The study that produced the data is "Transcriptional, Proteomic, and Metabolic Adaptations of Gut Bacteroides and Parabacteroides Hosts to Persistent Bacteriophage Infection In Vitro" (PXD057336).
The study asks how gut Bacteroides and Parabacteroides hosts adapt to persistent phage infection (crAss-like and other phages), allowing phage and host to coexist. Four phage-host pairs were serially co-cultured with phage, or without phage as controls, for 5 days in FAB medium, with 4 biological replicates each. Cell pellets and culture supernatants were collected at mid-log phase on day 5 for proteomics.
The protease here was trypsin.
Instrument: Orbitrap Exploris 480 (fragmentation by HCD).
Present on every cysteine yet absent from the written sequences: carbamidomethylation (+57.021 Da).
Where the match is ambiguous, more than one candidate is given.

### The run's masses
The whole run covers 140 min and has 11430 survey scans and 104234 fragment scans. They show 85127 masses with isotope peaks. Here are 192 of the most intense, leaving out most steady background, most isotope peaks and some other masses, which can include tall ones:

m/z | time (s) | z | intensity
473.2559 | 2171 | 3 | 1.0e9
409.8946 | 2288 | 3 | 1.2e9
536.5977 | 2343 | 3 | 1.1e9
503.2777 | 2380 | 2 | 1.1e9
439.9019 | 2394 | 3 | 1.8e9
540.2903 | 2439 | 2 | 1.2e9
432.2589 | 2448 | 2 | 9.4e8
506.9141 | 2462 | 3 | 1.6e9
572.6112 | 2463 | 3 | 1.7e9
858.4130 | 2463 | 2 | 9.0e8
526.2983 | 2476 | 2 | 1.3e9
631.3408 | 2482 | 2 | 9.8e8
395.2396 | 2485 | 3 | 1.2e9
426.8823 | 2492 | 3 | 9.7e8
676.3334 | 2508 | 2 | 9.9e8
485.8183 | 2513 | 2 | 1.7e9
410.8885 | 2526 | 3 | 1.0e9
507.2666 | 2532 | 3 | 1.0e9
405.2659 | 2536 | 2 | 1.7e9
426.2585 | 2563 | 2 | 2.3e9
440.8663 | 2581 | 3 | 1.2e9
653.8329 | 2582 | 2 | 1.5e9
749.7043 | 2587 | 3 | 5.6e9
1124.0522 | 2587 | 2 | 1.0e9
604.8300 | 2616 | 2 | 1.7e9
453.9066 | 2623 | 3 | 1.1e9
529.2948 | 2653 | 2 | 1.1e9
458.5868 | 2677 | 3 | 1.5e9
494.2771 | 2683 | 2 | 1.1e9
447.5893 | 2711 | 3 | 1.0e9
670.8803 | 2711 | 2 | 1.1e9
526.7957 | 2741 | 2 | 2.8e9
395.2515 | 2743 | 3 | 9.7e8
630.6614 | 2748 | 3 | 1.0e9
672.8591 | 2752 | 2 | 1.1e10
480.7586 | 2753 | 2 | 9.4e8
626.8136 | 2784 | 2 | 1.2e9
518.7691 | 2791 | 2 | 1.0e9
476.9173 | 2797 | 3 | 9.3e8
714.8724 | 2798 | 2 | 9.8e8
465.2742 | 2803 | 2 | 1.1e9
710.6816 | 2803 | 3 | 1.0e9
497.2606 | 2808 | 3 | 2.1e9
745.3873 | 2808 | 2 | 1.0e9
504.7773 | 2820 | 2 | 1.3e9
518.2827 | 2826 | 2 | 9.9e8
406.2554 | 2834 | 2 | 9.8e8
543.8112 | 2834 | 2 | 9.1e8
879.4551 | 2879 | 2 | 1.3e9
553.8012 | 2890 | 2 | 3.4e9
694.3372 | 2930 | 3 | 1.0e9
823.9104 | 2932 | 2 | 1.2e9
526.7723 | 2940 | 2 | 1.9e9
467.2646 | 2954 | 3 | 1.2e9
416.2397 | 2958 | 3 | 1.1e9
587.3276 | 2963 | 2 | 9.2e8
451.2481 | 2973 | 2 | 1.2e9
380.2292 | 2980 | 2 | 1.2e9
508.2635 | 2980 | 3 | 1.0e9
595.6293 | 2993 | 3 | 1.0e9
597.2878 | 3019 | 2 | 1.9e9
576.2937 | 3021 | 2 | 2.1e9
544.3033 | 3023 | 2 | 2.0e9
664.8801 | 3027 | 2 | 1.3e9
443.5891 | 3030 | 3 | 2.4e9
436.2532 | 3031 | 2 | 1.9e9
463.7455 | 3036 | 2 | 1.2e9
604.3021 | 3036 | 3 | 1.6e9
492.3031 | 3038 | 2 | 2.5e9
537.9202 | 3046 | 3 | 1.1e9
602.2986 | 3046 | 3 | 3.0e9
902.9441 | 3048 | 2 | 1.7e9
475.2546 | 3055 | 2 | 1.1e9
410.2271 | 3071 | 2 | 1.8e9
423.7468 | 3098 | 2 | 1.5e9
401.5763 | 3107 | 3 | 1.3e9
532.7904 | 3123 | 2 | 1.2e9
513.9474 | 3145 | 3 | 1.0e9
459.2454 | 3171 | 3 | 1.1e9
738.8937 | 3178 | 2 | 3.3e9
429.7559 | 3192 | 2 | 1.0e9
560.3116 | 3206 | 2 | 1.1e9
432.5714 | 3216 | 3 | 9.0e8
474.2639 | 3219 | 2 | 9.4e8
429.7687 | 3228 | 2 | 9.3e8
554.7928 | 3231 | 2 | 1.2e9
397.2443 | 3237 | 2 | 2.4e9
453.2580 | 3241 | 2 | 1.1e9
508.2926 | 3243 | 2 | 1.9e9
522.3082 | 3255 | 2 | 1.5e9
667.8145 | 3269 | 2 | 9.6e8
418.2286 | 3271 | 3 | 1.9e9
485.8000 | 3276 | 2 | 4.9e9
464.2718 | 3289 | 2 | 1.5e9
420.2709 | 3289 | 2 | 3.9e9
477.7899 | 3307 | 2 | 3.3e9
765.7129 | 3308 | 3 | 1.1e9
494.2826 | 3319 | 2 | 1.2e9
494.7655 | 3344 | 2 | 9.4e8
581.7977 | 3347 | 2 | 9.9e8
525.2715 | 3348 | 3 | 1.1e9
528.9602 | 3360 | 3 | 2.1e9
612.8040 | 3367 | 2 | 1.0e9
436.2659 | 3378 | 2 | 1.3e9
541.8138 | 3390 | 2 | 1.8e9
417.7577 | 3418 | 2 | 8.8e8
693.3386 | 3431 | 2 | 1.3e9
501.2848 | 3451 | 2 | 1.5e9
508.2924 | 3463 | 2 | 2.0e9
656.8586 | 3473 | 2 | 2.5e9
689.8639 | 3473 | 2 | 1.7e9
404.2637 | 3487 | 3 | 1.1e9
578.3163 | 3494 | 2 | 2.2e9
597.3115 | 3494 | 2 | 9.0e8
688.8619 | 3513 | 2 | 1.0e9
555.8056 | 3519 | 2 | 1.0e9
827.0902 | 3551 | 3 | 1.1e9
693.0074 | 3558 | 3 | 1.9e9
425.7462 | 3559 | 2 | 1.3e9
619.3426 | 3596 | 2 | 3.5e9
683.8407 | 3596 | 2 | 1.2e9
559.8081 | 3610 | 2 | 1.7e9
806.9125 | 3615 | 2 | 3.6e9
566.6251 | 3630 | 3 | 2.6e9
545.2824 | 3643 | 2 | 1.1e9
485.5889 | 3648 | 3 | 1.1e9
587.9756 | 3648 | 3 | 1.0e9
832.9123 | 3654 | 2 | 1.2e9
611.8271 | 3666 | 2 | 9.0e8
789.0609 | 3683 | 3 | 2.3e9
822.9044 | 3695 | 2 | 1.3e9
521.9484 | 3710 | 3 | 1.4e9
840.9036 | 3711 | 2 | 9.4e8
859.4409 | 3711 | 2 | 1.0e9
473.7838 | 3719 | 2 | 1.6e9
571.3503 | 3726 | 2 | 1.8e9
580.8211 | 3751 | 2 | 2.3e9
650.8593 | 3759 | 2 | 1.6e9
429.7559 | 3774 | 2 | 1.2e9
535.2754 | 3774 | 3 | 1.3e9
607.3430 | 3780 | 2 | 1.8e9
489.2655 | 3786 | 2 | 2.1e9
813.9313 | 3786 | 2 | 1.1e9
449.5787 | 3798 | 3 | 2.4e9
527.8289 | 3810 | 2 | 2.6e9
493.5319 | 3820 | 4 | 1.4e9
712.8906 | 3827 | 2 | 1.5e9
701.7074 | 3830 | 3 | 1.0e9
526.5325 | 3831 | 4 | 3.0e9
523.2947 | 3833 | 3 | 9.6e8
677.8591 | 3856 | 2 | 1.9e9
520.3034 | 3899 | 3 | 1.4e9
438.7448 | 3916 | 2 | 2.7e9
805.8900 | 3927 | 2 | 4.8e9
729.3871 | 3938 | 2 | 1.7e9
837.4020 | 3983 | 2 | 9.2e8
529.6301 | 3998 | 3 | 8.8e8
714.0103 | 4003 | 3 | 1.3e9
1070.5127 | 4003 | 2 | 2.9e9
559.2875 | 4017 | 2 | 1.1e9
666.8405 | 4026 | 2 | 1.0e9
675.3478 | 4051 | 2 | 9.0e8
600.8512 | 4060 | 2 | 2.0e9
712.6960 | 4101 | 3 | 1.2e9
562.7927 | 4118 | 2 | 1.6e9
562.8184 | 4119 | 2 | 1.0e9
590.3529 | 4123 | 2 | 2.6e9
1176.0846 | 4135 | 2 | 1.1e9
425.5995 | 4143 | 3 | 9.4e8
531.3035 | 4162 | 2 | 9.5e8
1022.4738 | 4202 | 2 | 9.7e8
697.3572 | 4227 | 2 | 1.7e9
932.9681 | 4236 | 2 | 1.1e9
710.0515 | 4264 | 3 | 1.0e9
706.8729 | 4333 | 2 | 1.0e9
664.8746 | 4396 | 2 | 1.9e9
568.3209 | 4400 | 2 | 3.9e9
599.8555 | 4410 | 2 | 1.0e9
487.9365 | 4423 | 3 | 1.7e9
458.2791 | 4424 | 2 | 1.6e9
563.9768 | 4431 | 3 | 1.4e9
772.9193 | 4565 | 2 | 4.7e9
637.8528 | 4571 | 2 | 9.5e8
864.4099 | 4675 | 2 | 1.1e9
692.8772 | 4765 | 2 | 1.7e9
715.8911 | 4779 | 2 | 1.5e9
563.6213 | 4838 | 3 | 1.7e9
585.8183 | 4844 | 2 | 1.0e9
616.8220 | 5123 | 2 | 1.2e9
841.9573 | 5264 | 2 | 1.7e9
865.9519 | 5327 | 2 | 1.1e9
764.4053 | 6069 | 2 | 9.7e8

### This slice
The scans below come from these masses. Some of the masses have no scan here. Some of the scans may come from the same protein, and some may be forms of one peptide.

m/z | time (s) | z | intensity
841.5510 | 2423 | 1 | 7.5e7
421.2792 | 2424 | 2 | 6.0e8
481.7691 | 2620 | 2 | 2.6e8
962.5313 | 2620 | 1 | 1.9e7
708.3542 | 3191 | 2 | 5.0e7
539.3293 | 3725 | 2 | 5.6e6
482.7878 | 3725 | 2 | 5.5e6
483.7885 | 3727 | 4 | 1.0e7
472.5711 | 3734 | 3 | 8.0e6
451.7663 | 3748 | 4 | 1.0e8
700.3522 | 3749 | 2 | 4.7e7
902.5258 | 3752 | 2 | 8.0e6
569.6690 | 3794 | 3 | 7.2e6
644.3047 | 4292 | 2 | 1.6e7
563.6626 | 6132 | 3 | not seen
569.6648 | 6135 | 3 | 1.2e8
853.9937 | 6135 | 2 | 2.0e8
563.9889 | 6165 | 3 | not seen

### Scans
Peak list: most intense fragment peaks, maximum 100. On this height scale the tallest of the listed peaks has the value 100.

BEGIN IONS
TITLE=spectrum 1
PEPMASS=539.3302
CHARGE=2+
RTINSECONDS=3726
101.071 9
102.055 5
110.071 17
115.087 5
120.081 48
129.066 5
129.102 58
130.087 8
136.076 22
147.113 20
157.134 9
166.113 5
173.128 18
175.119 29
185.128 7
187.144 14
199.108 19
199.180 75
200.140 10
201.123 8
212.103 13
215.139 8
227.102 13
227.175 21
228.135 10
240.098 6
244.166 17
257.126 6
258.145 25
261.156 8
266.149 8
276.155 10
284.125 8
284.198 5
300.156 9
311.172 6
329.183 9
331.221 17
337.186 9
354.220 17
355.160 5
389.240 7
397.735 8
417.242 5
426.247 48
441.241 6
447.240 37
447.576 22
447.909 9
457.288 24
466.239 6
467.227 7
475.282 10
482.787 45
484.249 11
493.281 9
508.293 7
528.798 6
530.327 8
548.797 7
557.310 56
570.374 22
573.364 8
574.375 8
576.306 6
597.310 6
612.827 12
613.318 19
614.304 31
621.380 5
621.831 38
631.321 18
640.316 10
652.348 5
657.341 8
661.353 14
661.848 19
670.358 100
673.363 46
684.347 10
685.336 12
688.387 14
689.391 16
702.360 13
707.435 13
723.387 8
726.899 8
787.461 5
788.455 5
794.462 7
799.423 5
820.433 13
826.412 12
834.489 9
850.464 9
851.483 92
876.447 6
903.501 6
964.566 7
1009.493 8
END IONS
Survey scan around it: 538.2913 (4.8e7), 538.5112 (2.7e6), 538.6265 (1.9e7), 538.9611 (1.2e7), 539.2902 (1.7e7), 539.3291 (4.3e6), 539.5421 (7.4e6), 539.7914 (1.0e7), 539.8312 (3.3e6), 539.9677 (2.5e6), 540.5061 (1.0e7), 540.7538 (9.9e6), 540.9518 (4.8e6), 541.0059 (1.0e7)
Ions assigned: 147.113 = y1 | 244.166 = y2 | 457.288 = y4 | 570.374 = y5 | 707.435 = y6 | 354.220 = y6(2+) | 794.462 = y7 | 397.735 = y7(2+) | 851.483 = y8 | 426.247 = y8(2+) | 964.566 = y9 | 482.787 = y9(2+) | 227.175 = b2 | 284.198 = b3 | 508.293 = b5 | 621.380 = b6 | 834.489 = b8 | 129.102 = y1-H2O | 130.087 = y1-NH3 | 417.242 = y8-H2O(2+) | 199.180 = a2 | 530.327 = precursor-H2O(2+) | 258.145 = IGS internal | 110.071 = imm(H)
Call: IIGSHLGRPK
Probability: 99%
Alternatives: none found

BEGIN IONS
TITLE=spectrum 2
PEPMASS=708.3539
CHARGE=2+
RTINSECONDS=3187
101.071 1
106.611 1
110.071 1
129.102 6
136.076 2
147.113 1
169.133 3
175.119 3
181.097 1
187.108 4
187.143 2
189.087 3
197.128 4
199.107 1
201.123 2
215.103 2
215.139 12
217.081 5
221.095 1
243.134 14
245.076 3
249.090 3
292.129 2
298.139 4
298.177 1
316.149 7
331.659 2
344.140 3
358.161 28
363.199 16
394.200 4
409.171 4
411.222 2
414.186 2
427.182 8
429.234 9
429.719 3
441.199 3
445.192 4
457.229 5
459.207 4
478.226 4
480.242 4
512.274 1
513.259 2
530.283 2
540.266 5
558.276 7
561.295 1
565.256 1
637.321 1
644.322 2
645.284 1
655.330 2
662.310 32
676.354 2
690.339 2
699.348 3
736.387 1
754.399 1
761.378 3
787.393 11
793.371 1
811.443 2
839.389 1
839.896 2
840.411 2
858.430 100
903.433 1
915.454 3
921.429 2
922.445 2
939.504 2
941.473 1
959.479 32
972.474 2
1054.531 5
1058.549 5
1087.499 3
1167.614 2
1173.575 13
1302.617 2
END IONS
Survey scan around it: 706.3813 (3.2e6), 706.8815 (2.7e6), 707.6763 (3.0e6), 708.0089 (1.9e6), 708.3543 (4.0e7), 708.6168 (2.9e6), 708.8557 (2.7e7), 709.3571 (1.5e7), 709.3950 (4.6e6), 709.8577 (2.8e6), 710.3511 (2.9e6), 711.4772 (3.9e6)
Ions assigned: 147.113 = y1 | 811.443 = y7 | 939.504 = y8 | 1054.531 = y9 | 1167.614 = y10 | 249.090 = b2 | 129.102 = y1-H2O | 298.177 = b3-CH4SO | 221.095 = a2 | 676.354 = precursor-CH4SO(2+) | 699.348 = precursor-H2O(2+) | 101.071 = imm(Q)
Call: M(ox)TIDQFNFAGKK
Probability: 90%
Alternatives: none found

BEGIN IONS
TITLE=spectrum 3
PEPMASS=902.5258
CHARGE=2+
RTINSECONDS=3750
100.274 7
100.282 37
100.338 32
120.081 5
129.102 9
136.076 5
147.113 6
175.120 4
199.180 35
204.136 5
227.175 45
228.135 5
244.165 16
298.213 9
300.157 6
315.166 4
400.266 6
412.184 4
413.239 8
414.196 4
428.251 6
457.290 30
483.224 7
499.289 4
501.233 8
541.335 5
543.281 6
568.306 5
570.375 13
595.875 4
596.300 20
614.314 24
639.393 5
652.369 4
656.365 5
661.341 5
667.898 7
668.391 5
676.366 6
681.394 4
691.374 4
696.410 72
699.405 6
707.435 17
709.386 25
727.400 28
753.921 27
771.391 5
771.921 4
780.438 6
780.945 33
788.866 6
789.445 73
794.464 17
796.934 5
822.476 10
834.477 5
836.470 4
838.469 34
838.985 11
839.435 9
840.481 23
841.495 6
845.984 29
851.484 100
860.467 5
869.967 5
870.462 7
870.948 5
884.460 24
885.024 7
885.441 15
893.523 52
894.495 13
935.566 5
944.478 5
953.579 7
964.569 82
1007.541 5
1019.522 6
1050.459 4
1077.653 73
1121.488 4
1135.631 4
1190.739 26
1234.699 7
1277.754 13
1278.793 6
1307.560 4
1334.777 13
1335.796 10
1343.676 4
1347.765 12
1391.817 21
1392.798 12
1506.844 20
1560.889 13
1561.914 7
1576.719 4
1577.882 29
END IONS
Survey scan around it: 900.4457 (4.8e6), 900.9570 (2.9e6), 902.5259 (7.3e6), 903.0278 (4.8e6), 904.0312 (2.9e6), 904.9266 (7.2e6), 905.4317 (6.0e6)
Compared with scan 1, the neutral mass is about 726.39 Da heavier. Recurring here: scan 1's y1, y2, y4, y5, y6, y7, y8 and y9. Shifted by that mass, divided by the ion's charge: that scan's b6 to 1347.765 (b14 here), b8 to 1560.889 (b16 here), y8(2+) to 789.445 (y16(2+) here), y9(2+) to 845.984 (y17(2+) here).
Ions assigned: 147.113 = y1 | 244.165 = y2 | 400.266 = y3 | 457.290 = y4 | 570.375 = y5 | 707.435 = y6 | 794.464 = y7 | 851.484 = y8 | 964.569 = y9 | 1077.653 = y10 | 1190.739 = y11 | 595.875 = y11(2+) | 1277.754 = y12 | 639.393 = y12(2+) | 1334.777 = y13 | 667.898 = y13(2+) | 1391.817 = y14 | 696.410 = y14(2+) | 1506.844 = y15 | 753.921 = y15(2+) | 1577.882 = y16 | 789.445 = y16(2+) | 845.984 = y17(2+) | 227.175 = b2 | 298.213 = b3 | 413.239 = b4 | 614.314 = b7 | 727.400 = b8 | 840.481 = b9 | 953.579 = b10 | 1347.765 = b14 | 1560.889 = b16 | 780.945 = b16(2+) | 129.102 = y1-H2O | 780.438 = y16-H2O(2+) | 596.300 = b7-H2O | 709.386 = b8-H2O | 822.476 = b9-H2O | 935.566 = b10-H2O | 199.180 = a2 | 699.405 = a8 | 893.523 = precursor-H2O(2+) | 300.157 = LAD internal | 315.166 = GGSI internal
Call: ILADGGSIIIGSHLGRPK
Probability: 99%
Alternatives: none found

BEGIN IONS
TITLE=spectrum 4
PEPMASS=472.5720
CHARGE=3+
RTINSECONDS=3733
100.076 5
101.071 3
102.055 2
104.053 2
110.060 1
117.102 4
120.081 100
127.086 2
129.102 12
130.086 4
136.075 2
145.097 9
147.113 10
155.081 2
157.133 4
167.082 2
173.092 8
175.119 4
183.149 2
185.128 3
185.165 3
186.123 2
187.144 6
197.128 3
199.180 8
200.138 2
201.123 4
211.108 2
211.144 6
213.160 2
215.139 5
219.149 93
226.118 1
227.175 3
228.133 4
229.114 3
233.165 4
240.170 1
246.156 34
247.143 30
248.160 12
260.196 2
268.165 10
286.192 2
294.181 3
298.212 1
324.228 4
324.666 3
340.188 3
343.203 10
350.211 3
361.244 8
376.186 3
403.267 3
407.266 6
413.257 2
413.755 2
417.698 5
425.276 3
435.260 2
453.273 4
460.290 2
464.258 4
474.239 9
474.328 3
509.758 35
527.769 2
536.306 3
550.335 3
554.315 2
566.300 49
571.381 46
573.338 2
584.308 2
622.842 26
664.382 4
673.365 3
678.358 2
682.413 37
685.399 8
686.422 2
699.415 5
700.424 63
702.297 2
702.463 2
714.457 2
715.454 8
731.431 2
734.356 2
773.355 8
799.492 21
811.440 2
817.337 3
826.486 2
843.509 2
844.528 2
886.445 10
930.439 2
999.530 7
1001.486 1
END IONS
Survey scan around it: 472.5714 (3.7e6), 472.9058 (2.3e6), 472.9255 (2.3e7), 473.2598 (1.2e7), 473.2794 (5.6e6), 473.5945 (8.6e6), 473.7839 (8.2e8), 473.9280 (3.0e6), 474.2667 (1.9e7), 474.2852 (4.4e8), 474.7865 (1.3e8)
Ions assigned: 147.113 = y1 | 403.267 = y4 | 550.335 = y5 | 664.382 = y6 | 811.440 = y7 | 527.769 = y9(2+) | 584.308 = y10(2+) | 129.102 = y1-H2O | 130.086 = y1-NH3 | 101.071 = imm(Q) | 104.053 = imm(M) | 120.081 = imm(F)
Call: M(ox)TIDQFNFAGKK
Probability: 90%
Alternatives: none found

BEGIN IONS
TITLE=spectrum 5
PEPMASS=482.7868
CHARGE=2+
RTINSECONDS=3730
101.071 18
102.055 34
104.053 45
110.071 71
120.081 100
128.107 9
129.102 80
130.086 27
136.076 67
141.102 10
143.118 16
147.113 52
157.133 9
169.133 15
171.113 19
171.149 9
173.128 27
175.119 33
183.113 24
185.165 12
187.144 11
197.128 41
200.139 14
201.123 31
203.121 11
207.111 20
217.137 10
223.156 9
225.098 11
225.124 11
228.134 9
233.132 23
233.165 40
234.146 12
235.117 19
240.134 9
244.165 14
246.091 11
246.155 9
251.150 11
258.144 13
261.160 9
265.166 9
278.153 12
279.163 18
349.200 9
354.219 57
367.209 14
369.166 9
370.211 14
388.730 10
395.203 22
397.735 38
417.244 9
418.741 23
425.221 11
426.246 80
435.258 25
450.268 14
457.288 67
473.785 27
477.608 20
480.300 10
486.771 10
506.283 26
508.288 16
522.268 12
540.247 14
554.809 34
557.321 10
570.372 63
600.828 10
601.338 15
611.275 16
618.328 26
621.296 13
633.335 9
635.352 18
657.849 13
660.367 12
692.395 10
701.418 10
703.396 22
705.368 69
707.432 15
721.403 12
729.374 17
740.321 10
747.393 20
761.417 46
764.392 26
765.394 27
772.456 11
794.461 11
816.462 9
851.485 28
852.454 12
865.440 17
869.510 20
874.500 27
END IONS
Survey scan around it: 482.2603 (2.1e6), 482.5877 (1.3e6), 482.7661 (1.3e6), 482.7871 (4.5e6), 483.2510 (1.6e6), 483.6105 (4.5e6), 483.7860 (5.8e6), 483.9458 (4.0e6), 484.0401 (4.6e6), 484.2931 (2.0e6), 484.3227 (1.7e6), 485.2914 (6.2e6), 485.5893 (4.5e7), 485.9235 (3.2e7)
Compared with scan 1, the neutral mass is about 113.09 Da lighter. The two peak together, so the shorter may have broken off the longer in the ion source. Shared peaks include that scan's y4, y5, y6, y6(2+), y7, y7(2+), y8 and y8(2+). Shifted by that mass: that scan's b3 to 171.113 (b2 here), b5 to 395.203 (b4 here), b6 to 508.288 (b5 here), b8 to 721.403 (b7 here).
Ions assigned: 147.113 = y1 | 244.165 = y2 | 457.288 = y4 | 570.372 = y5 | 707.432 = y6 | 354.219 = y6(2+) | 794.461 = y7 | 397.735 = y7(2+) | 851.485 = y8 | 426.246 = y8(2+) | 171.113 = b2 | 258.144 = b3 | 395.203 = b4 | 508.288 = b5 | 721.403 = b7 | 129.102 = y1-H2O | 130.086 = y1-NH3 | 388.730 = y7-H2O(2+) | 417.244 = y8-H2O(2+) | 240.134 = b3-H2O | 703.396 = b7-H2O | 143.118 = a2 | 367.209 = a4 | 473.785 = precursor-H2O(2+) | 110.071 = imm(H)
Call: IGSHLGRPK
Probability: 99%
Alternatives: none found

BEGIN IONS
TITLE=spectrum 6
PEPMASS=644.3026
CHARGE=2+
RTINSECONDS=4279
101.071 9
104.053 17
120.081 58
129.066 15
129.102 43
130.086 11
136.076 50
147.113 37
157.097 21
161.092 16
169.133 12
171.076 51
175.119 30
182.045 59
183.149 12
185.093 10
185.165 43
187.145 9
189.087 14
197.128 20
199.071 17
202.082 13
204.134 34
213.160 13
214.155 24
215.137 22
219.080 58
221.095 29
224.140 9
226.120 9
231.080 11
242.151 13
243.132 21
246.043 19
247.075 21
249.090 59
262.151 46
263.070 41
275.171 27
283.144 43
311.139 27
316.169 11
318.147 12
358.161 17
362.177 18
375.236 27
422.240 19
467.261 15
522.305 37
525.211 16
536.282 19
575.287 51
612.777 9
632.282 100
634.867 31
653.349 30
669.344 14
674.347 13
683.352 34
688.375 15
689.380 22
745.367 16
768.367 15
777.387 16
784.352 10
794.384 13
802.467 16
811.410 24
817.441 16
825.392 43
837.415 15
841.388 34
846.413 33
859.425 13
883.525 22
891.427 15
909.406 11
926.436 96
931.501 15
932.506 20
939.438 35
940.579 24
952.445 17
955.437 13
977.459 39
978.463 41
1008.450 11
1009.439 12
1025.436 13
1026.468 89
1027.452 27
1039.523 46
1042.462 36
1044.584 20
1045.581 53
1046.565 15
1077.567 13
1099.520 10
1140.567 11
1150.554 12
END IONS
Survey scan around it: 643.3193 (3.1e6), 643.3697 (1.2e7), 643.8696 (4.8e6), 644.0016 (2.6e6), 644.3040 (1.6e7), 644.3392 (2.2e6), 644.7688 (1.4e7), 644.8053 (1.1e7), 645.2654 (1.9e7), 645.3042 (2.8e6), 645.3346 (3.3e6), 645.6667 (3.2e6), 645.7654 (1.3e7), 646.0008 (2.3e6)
Relative to scan 2, the neutral mass is about 128.10 Da lighter. Recurring here: that scan's b2 and y1. Shifted by that mass: that scan's y7 to 683.352 (y6 here), y8 to 811.410 (y7 here), y9 to 926.436 (y8 here), y10 to 1039.523 (y9 here).
Ions assigned: 147.113 = y1 | 204.134 = y2 | 275.171 = y3 | 422.240 = y4 | 536.282 = y5 | 683.352 = y6 | 811.410 = y7 | 926.436 = y8 | 1039.523 = y9 | 1140.567 = y10 | 249.090 = b2 | 362.177 = b3 | 129.102 = y1-H2O | 130.086 = y1-NH3 | 794.384 = y7-NH3 | 909.406 = y8-NH3 | 185.093 = b2-CH4SO | 231.080 = b2-H2O | 221.095 = a2 | 101.071 = imm(Q) | 104.053 = imm(M) | 120.081 = imm(F)
Call: M(ox)TIDQFNFAGK
Probability: 99%
Alternatives: none found
Looks chimeric with: DM(ox)SNGDMFLSR (2+, m/z 644.77): 175.119 = y1 | 262.151 = y2 | 263.070 = b2 | 375.236 = y3 | 522.305 = y4 | 768.367 = y6 | 825.392 = y7 | 939.438 = y8 | 1026.468 = y9

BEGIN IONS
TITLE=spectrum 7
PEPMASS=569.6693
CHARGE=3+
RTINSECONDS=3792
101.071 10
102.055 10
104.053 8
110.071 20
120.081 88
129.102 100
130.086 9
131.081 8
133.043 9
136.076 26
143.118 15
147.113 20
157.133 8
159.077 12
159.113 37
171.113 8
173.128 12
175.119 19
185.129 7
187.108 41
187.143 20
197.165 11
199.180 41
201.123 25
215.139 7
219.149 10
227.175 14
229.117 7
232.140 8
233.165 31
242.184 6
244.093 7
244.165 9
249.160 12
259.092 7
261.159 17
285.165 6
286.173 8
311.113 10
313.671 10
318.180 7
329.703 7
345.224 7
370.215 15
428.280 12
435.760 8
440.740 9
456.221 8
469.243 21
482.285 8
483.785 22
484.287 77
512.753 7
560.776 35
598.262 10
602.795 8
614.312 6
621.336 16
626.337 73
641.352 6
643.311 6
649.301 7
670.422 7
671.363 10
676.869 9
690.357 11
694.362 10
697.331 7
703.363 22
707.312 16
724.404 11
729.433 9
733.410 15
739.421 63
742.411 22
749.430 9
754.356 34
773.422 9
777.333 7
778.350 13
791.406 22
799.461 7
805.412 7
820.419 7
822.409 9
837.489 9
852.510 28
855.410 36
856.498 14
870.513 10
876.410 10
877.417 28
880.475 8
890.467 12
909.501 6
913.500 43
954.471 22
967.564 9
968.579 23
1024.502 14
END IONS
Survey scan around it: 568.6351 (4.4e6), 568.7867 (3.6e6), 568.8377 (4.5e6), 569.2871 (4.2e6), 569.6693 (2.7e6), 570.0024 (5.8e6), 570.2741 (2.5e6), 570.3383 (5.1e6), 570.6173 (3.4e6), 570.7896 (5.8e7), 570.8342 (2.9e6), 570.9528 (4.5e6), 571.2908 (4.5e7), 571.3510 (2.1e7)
Ions assigned: 175.119 = y1 | 232.140 = y2 | 345.224 = y3 | 482.285 = y4 | 285.165 = y5(2+) | 626.337 = y6 | 313.671 = y6(2+) | 739.421 = y7 | 370.215 = y7(2+) | 852.510 = y8 | 641.352 = y13(2+) | 676.869 = y14(2+) | 733.410 = y15(2+) | 242.184 = b2 | 742.411 = b8 | 968.579 = b10 | 724.404 = b8-H2O | 837.489 = b9-H2O | 729.433 = b15-H2O(2+) | 244.093 = ADG internal | 110.071 = imm(H)
Call: KILADGGSIIIGSHLGR
Probability: 99%
Alternatives: none found

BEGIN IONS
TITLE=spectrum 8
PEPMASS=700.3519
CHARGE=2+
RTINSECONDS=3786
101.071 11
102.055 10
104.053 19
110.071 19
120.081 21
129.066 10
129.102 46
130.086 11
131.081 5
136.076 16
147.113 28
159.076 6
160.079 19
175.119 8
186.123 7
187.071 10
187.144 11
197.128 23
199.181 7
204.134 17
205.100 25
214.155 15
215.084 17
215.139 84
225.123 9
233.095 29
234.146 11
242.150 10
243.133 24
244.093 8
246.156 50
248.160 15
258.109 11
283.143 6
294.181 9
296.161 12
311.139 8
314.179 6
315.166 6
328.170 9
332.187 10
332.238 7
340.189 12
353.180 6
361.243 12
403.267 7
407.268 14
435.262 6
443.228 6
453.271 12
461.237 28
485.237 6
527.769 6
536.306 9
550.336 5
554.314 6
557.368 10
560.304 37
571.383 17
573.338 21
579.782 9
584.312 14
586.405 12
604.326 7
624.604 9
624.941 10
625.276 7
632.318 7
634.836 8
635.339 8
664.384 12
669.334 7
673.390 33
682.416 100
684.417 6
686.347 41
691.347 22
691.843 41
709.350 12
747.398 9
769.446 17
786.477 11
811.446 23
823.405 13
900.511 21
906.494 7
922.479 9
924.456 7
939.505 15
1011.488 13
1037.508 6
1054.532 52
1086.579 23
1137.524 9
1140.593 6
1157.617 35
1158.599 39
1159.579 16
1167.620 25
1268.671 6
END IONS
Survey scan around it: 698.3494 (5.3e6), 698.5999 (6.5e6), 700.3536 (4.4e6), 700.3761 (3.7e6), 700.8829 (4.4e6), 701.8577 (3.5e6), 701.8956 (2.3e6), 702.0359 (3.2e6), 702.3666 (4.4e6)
Against scan 2, the neutral mass is about 16.00 Da lighter. The peaks in common include that scan's y1, y7, y8, y9 and y10.
Ions assigned: 147.113 = y1 | 403.267 = y4 | 550.336 = y5 | 664.384 = y6 | 811.446 = y7 | 939.505 = y8 | 1054.532 = y9 | 527.769 = y9(2+) | 1167.620 = y10 | 584.312 = y10(2+) | 1268.671 = y11 | 634.836 = y11(2+) | 233.095 = b2 | 129.102 = y1-H2O | 130.086 = y1-NH3 | 922.479 = y8-NH3 | 1037.508 = y9-NH3 | 215.084 = b2-H2O | 328.170 = b3-H2O | 205.100 = a2 | 691.347 = precursor-H2O(2+) | 691.843 = precursor-NH3(2+) | 101.071 = imm(Q) | 104.053 = imm(M) | 120.081 = imm(F) | 635.339 = y11(2+) M+1
Call: MTIDQFNFAGKK
Probability: 90%
Alternatives: none found

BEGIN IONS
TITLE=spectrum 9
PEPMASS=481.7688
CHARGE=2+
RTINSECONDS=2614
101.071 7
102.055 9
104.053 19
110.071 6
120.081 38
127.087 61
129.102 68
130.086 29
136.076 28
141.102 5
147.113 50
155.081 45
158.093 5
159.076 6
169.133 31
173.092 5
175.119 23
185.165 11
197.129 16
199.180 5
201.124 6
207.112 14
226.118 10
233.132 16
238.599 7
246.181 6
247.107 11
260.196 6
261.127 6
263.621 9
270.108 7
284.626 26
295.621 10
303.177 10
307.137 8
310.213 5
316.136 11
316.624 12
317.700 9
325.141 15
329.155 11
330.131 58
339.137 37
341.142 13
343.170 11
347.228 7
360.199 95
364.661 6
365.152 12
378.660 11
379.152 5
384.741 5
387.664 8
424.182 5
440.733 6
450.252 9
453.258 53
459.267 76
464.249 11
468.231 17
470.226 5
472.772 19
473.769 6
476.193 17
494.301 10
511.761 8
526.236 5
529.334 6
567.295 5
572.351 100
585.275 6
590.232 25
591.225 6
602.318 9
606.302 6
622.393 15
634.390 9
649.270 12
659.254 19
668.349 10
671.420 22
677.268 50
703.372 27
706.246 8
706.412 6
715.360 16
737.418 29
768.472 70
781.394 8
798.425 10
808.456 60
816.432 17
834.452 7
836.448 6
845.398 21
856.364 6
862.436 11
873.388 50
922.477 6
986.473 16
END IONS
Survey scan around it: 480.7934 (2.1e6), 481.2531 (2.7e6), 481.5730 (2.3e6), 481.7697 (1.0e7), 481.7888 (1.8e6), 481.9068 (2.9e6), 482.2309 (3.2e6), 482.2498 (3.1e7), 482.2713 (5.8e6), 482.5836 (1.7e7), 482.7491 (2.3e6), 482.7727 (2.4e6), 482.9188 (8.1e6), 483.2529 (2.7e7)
Ions assigned: 147.113 = y1 | 260.196 = y2 | 347.228 = y3 | 494.301 = y4 | 622.393 = y5 | 737.418 = y6 | 808.456 = y7 | 453.258 = y8(2+) | 155.081 = b2 | 226.118 = b3 | 341.142 = b4 | 816.432 = b8 | 129.102 = y1-H2O | 130.086 = y1-NH3 | 343.170 = b7-H2O(2+) | 798.425 = b8-H2O | 127.087 = a2 | 472.772 = precursor-H2O(2+) | 120.081 = imm(F)
Call: GPADKFSLK
Probability: 99%
Alternatives: none found
Looks chimeric with: RGDM(ox)NSPVLVGGAR (3+, m/z 482.25): 175.119 = y1 | 303.177 = y3 | 329.155 = b3 | 360.199 = y4 | 459.267 = y5 | 476.193 = b4 | 572.351 = y6 | 590.232 = b5 | 671.420 = y7 | 677.268 = b6 | 768.472 = y8 | 873.388 = b8 | 986.473 = b9

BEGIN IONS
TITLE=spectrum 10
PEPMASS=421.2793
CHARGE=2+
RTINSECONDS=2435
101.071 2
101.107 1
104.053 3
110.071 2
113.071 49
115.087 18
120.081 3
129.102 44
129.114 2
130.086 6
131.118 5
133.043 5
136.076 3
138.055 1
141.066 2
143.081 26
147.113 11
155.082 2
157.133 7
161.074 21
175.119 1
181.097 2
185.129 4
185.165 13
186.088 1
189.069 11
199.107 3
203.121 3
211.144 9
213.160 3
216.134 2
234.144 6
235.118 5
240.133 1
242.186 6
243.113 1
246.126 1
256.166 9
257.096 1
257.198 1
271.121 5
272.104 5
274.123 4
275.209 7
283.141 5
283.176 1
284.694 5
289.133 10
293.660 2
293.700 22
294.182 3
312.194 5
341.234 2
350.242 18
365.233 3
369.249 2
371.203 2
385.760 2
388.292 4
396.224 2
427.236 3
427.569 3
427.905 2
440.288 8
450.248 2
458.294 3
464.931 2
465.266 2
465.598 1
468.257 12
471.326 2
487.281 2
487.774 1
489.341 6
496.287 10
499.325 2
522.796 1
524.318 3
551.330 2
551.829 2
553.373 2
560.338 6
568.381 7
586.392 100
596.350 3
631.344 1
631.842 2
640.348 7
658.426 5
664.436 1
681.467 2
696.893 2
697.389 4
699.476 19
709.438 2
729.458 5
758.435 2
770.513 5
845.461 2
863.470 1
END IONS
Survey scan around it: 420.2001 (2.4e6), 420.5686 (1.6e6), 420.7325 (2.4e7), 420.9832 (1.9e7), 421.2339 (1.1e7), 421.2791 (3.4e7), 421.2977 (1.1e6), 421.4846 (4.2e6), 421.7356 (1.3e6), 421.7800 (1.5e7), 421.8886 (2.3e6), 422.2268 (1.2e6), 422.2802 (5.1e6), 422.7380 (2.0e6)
Ions assigned: 147.113 = y1 | 275.209 = y2 | 388.292 = y3 | 489.341 = y4 | 586.392 = y5 | 293.700 = y5(2+) | 699.476 = y6 | 350.242 = y6(2+) | 770.513 = y7 | 385.760 = y7(2+) | 143.081 = b2 | 256.166 = b3 | 129.102 = y1-H2O | 130.086 = y1-NH3 | 257.198 = y2-H2O | 471.326 = y4-H2O | 568.381 = y5-H2O | 284.694 = y5-H2O(2+) | 681.467 = y6-H2O | 341.234 = y6-H2O(2+) | 115.087 = a2 | 157.133 = AL-CO internal | 181.097 = PT-H2O internal | 185.129 = AL internal | 199.107 = PT internal | 211.144 = LP internal | 242.186 = LK internal | 294.182 = LPT-H2O internal | 312.194 = LPT internal | 440.288 = PTLK internal | 101.107 = imm(K)
Call: AALPTLKK
Probability: 99%
Alternatives: none found
Looks chimeric with: GMVLCKPGQIKPHSK (4+, m/z 420.73): 189.069 = b2 | 234.144 = y2 | 371.203 = y3 | 468.257 = y4 | 596.350 = y5 | 709.438 = y6

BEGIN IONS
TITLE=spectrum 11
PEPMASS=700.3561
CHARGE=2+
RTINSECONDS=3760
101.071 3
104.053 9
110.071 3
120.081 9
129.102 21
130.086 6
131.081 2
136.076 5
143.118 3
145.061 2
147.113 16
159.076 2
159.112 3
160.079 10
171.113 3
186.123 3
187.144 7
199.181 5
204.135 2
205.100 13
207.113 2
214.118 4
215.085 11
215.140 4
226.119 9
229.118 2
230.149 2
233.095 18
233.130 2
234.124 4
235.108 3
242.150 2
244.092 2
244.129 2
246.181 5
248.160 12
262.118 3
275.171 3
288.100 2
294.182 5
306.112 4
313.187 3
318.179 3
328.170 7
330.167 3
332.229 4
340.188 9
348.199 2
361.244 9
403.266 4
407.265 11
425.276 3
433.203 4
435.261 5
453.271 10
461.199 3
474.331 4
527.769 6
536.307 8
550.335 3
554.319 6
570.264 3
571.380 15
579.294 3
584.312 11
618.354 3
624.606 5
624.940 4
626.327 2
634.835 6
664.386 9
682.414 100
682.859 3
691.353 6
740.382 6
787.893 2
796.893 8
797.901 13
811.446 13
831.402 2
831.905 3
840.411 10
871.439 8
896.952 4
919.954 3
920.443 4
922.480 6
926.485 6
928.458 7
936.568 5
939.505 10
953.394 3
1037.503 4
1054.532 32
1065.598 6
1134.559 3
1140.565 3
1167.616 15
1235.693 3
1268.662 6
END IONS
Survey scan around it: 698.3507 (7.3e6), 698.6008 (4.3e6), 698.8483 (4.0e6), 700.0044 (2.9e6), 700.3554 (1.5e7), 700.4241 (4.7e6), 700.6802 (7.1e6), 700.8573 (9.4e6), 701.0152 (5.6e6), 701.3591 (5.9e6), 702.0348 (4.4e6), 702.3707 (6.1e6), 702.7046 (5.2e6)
The same precursor as scan 8 and at about the same time. Recurring here: scan 8's y7, y8, y9, y9(2+), y10, y10(2+), y11 and y11(2+).
Ions assigned: 147.113 = y1 | 332.229 = y3 | 403.266 = y4 | 550.335 = y5 | 811.446 = y7 | 939.505 = y8 | 1054.532 = y9 | 527.769 = y9(2+) | 1167.616 = y10 | 584.312 = y10(2+) | 1268.662 = y11 | 634.835 = y11(2+) | 233.095 = b2 | 129.102 = y1-H2O | 130.086 = y1-NH3 | 922.480 = y8-NH3 | 1037.503 = y9-NH3 | 626.327 = y11-NH3(2+) | 215.085 = b2-H2O | 328.170 = b3-H2O | 205.100 = a2 | 691.353 = precursor-H2O(2+) | 330.167 = TID internal | 101.071 = imm(Q) | 104.053 = imm(M) | 120.081 = imm(F)
Call: MTIDQFNFAGKK
Probability: 99%
Alternatives: none found

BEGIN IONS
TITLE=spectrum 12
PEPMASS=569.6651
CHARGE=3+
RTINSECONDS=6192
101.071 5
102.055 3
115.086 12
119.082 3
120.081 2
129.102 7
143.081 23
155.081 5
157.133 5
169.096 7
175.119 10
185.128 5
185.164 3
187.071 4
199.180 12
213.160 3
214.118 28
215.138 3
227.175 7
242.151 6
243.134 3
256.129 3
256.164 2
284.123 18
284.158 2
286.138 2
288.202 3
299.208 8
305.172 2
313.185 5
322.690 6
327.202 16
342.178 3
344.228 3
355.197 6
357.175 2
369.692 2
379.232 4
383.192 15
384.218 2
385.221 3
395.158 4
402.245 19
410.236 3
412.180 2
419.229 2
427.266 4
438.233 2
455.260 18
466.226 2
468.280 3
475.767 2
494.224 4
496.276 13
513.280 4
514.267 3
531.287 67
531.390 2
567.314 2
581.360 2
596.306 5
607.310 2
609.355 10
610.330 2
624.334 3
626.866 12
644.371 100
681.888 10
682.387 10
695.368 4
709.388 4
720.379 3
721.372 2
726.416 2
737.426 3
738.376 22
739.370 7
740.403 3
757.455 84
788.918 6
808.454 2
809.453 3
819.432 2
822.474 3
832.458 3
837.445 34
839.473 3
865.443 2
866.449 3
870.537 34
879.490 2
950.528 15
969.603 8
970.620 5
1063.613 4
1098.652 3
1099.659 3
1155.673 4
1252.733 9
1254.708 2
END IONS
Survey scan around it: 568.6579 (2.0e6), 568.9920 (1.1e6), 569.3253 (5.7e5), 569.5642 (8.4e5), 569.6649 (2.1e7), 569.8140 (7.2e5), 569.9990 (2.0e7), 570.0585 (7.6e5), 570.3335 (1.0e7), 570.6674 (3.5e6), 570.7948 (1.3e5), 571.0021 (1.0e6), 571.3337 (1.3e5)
Ions assigned: 175.119 = y1 | 288.202 = y2 | 402.245 = y3 | 531.287 = y4 | 644.371 = y5 | 322.690 = y5(2+) | 757.455 = y6 | 379.232 = y6(2+) | 870.537 = y7 | 969.603 = y8 | 1098.652 = y9 | 1155.673 = y10 | 1252.733 = y11 | 626.866 = y11(2+) | 143.081 = b2 | 214.118 = b3 | 327.202 = b4 | 455.260 = b5 | 738.376 = b8 | 837.445 = b9 | 950.528 = b10 | 1063.613 = b11 | 385.221 = y3-NH3 | 513.280 = y4-H2O | 681.888 = y12-H2O(2+) | 682.387 = y12-NH3(2+) | 438.233 = b5-NH3 | 819.432 = b9-H2O | 115.086 = a2 | 299.208 = a4 | 427.266 = a5 | 809.453 = a9 | 155.081 = PG internal | 157.133 = AL-CO internal | 185.128 = AL internal | 185.164 = VL-CO internal | 187.071 = GE internal | 199.180 = LL-CO internal | 213.160 = VL internal | 215.138 = LE-CO internal | 227.175 = LL internal | 242.151 = LQ internal | 243.134 = LE internal | 256.164 = AAL internal | 284.123 = PGE internal | 286.138 = GEV internal | 313.185 = ALQ internal | 357.175 = LEN internal | 383.192 = PGEV internal | 410.236 = ALQP internal | 412.180 = QPGE internal | 496.276 = PGEVL internal | 609.355 = PGEVLL internal | 101.071 = imm(Q) | 102.055 = imm(E) | 1099.659 = y9 M+1
Call: AAALQPGEVLLLENLR
Probability: 99%
Alternatives: none found

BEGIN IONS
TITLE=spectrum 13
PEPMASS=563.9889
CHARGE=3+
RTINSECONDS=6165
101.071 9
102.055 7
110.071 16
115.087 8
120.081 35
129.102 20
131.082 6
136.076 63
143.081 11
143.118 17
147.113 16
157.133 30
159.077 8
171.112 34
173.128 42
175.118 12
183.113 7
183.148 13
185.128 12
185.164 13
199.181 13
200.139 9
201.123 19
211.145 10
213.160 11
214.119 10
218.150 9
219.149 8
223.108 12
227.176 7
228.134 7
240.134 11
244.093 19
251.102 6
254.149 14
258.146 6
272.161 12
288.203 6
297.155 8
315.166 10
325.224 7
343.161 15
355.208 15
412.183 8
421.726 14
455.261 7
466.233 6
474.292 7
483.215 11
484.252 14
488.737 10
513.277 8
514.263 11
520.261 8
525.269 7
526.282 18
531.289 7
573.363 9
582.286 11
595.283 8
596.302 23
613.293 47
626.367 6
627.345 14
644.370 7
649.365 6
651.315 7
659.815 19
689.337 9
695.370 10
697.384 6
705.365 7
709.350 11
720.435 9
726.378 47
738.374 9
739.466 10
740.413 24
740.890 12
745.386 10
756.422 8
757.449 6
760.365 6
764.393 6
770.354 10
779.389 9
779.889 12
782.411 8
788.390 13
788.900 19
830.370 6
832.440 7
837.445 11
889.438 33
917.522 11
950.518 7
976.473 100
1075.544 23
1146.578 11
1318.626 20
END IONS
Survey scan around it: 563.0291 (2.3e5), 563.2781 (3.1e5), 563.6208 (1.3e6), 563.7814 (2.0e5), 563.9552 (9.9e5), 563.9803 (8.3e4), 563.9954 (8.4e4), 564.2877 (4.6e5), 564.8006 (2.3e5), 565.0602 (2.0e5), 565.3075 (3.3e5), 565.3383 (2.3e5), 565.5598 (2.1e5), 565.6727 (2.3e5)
Ions assigned: no ion series assigned
Call: no peptide assigned

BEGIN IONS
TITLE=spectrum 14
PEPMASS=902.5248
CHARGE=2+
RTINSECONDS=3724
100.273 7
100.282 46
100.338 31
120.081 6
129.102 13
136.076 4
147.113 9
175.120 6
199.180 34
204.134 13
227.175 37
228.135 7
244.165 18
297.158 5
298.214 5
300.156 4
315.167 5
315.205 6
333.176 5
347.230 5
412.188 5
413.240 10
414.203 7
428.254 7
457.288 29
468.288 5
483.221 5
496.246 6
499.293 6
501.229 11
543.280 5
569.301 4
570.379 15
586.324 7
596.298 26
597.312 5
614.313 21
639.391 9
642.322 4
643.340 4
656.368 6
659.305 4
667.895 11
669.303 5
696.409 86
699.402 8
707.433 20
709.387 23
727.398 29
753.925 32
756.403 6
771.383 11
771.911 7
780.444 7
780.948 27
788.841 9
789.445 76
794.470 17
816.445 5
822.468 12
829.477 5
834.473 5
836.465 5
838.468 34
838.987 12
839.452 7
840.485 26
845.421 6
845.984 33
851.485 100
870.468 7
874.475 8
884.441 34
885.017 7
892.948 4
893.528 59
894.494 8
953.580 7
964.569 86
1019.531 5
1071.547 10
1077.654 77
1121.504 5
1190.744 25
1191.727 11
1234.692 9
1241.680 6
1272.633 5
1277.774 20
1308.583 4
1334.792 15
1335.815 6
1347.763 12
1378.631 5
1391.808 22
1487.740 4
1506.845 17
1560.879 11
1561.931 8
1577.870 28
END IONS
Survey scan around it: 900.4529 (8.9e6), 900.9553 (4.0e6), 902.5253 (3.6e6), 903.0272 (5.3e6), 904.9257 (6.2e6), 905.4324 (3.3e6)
Same precursor as scan 3 and at about the same time. Shared peaks include scan 3's y13(2+), y14, y14(2+), y15, y15(2+), y16, y16(2+) and y17(2+).
Ions assigned: 147.113 = y1 | 244.165 = y2 | 457.288 = y4 | 570.379 = y5 | 707.433 = y6 | 794.470 = y7 | 851.485 = y8 | 964.569 = y9 | 1077.654 = y10 | 1190.744 = y11 | 1277.774 = y12 | 639.391 = y12(2+) | 1334.792 = y13 | 667.895 = y13(2+) | 1391.808 = y14 | 696.409 = y14(2+) | 1506.845 = y15 | 753.925 = y15(2+) | 1577.870 = y16 | 789.445 = y16(2+) | 845.984 = y17(2+) | 227.175 = b2 | 298.214 = b3 | 413.240 = b4 | 614.313 = b7 | 727.398 = b8 | 840.485 = b9 | 953.580 = b10 | 1234.692 = b13 | 1347.763 = b14 | 1560.879 = b16 | 780.948 = b16(2+) | 829.477 = b17(2+) | 129.102 = y1-H2O | 834.473 = y8-NH3 | 780.444 = y16-H2O(2+) | 596.298 = b7-H2O | 709.387 = b8-H2O | 822.468 = b9-H2O | 199.180 = a2 | 586.324 = a7 | 699.402 = a8 | 893.528 = precursor-H2O(2+) | 300.156 = LAD internal | 315.167 = GGSI internal
Call: ILADGGSIIIGSHLGRPK
Probability: 99%
Alternatives: none found

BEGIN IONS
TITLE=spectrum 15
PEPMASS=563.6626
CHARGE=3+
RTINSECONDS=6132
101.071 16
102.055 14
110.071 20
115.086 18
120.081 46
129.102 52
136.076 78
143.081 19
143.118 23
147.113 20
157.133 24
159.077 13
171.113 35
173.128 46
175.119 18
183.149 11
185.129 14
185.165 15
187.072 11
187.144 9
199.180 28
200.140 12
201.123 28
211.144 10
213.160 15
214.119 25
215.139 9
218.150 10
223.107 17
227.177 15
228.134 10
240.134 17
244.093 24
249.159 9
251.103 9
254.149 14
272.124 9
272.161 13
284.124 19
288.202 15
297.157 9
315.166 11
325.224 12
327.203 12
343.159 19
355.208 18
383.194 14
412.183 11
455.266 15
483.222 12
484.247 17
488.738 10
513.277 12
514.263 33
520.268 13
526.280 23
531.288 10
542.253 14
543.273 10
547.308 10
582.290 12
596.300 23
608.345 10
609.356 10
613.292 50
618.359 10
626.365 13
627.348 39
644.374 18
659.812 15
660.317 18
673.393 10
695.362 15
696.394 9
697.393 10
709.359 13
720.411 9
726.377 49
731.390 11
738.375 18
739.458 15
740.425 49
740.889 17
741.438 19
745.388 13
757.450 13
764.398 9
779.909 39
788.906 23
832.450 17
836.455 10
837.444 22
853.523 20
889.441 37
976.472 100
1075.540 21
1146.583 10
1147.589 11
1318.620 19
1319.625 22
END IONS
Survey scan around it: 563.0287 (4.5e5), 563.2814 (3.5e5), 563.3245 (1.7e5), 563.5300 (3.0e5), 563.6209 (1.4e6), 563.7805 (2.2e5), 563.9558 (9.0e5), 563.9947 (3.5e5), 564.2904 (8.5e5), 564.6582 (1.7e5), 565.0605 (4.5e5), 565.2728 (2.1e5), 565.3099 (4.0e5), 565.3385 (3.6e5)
Ions assigned: no ion series assigned
Call: no peptide assigned

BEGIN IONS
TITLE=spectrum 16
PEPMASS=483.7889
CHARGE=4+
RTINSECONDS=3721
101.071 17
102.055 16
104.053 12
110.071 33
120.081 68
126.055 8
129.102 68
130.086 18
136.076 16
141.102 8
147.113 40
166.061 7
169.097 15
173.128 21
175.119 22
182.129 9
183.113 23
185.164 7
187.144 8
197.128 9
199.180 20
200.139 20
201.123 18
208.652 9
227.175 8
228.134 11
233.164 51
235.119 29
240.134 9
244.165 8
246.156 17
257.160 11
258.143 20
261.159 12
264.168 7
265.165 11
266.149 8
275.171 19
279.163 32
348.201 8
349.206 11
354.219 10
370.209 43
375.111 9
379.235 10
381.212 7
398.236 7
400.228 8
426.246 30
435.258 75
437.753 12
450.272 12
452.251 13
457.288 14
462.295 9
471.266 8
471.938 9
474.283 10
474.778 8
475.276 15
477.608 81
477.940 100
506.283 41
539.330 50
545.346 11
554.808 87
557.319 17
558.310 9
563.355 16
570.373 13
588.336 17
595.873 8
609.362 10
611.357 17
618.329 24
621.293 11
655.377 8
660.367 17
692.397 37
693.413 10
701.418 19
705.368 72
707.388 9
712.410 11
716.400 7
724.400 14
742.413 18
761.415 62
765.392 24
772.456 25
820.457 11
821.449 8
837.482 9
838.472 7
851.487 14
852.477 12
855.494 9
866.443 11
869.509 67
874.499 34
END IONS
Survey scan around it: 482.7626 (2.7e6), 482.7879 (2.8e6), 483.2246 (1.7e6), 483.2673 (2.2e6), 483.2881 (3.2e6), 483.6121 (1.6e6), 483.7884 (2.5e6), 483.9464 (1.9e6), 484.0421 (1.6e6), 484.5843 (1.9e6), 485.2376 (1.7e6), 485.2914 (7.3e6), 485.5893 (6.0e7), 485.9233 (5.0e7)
Compared with scan 3, the neutral mass is about 128.09 Da heavier. Recurring here: that scan's y1, y2, y4, y5, y8 and y11(2+). Moved by the same mass: scan 3's b7 to 742.413 (b8 here), b8 to 855.494 (b9 here).
Ions assigned: 147.113 = y1 | 244.165 = y2 | 457.288 = y4 | 570.373 = y5 | 354.219 = y6(2+) | 851.487 = y8 | 426.246 = y8(2+) | 539.330 = y10(2+) | 595.873 = y11(2+) | 655.377 = b7 | 742.413 = b8 | 855.494 = b9 | 129.102 = y1-H2O | 130.086 = y1-NH3 | 724.400 = b8-H2O | 837.482 = b9-H2O | 838.472 = b9-NH3 | 110.071 = imm(H)
Call: KILADGGSIIIGSHLGRPK
Probability: 90%
Alternatives: none found

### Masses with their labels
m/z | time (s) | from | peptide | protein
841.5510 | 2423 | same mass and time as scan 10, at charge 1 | AALPTLKK | pgk
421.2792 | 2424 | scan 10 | AALPTLKK | pgk
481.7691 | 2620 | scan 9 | GPADKFSLK | pgk
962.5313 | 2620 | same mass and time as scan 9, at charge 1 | GPADKFSLK | pgk
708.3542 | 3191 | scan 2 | M(ox)TIDQFNFAGKK | pgk
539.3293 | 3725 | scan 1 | IIGSHLGRPK | pgk
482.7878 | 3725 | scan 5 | IGSHLGRPK | pgk
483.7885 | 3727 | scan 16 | KILADGGSIIIGSHLGRPK | pgk
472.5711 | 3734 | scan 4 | M(ox)TIDQFNFAGKK | pgk
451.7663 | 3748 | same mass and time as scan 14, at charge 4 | ILADGGSIIIGSHLGRPK | pgk
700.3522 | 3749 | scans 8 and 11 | MTIDQFNFAGKK | pgk
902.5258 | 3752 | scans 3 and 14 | ILADGGSIIIGSHLGRPK | pgk
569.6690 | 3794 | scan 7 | KILADGGSIIIGSHLGR | pgk
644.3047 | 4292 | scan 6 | M(ox)TIDQFNFAGK | pgk
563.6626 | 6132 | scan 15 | unknown | -
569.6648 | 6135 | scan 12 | AAALQPGEVLLLENLR | pgk
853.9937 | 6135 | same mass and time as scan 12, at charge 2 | AAALQPGEVLLLENLR | pgk
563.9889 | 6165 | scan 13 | unknown | -

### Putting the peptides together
- Scans 1, 2, 3, 4, 5, 6, 7, 8, 9, 10, 11, 12, 14 and 16: 10 peptides of Phosphoglycerate kinase (pgk, A0A412Y6J1, Bacteroides intestinalis). These scans cover residues 2-13, 38-72 and 101-116 of its 419 residues.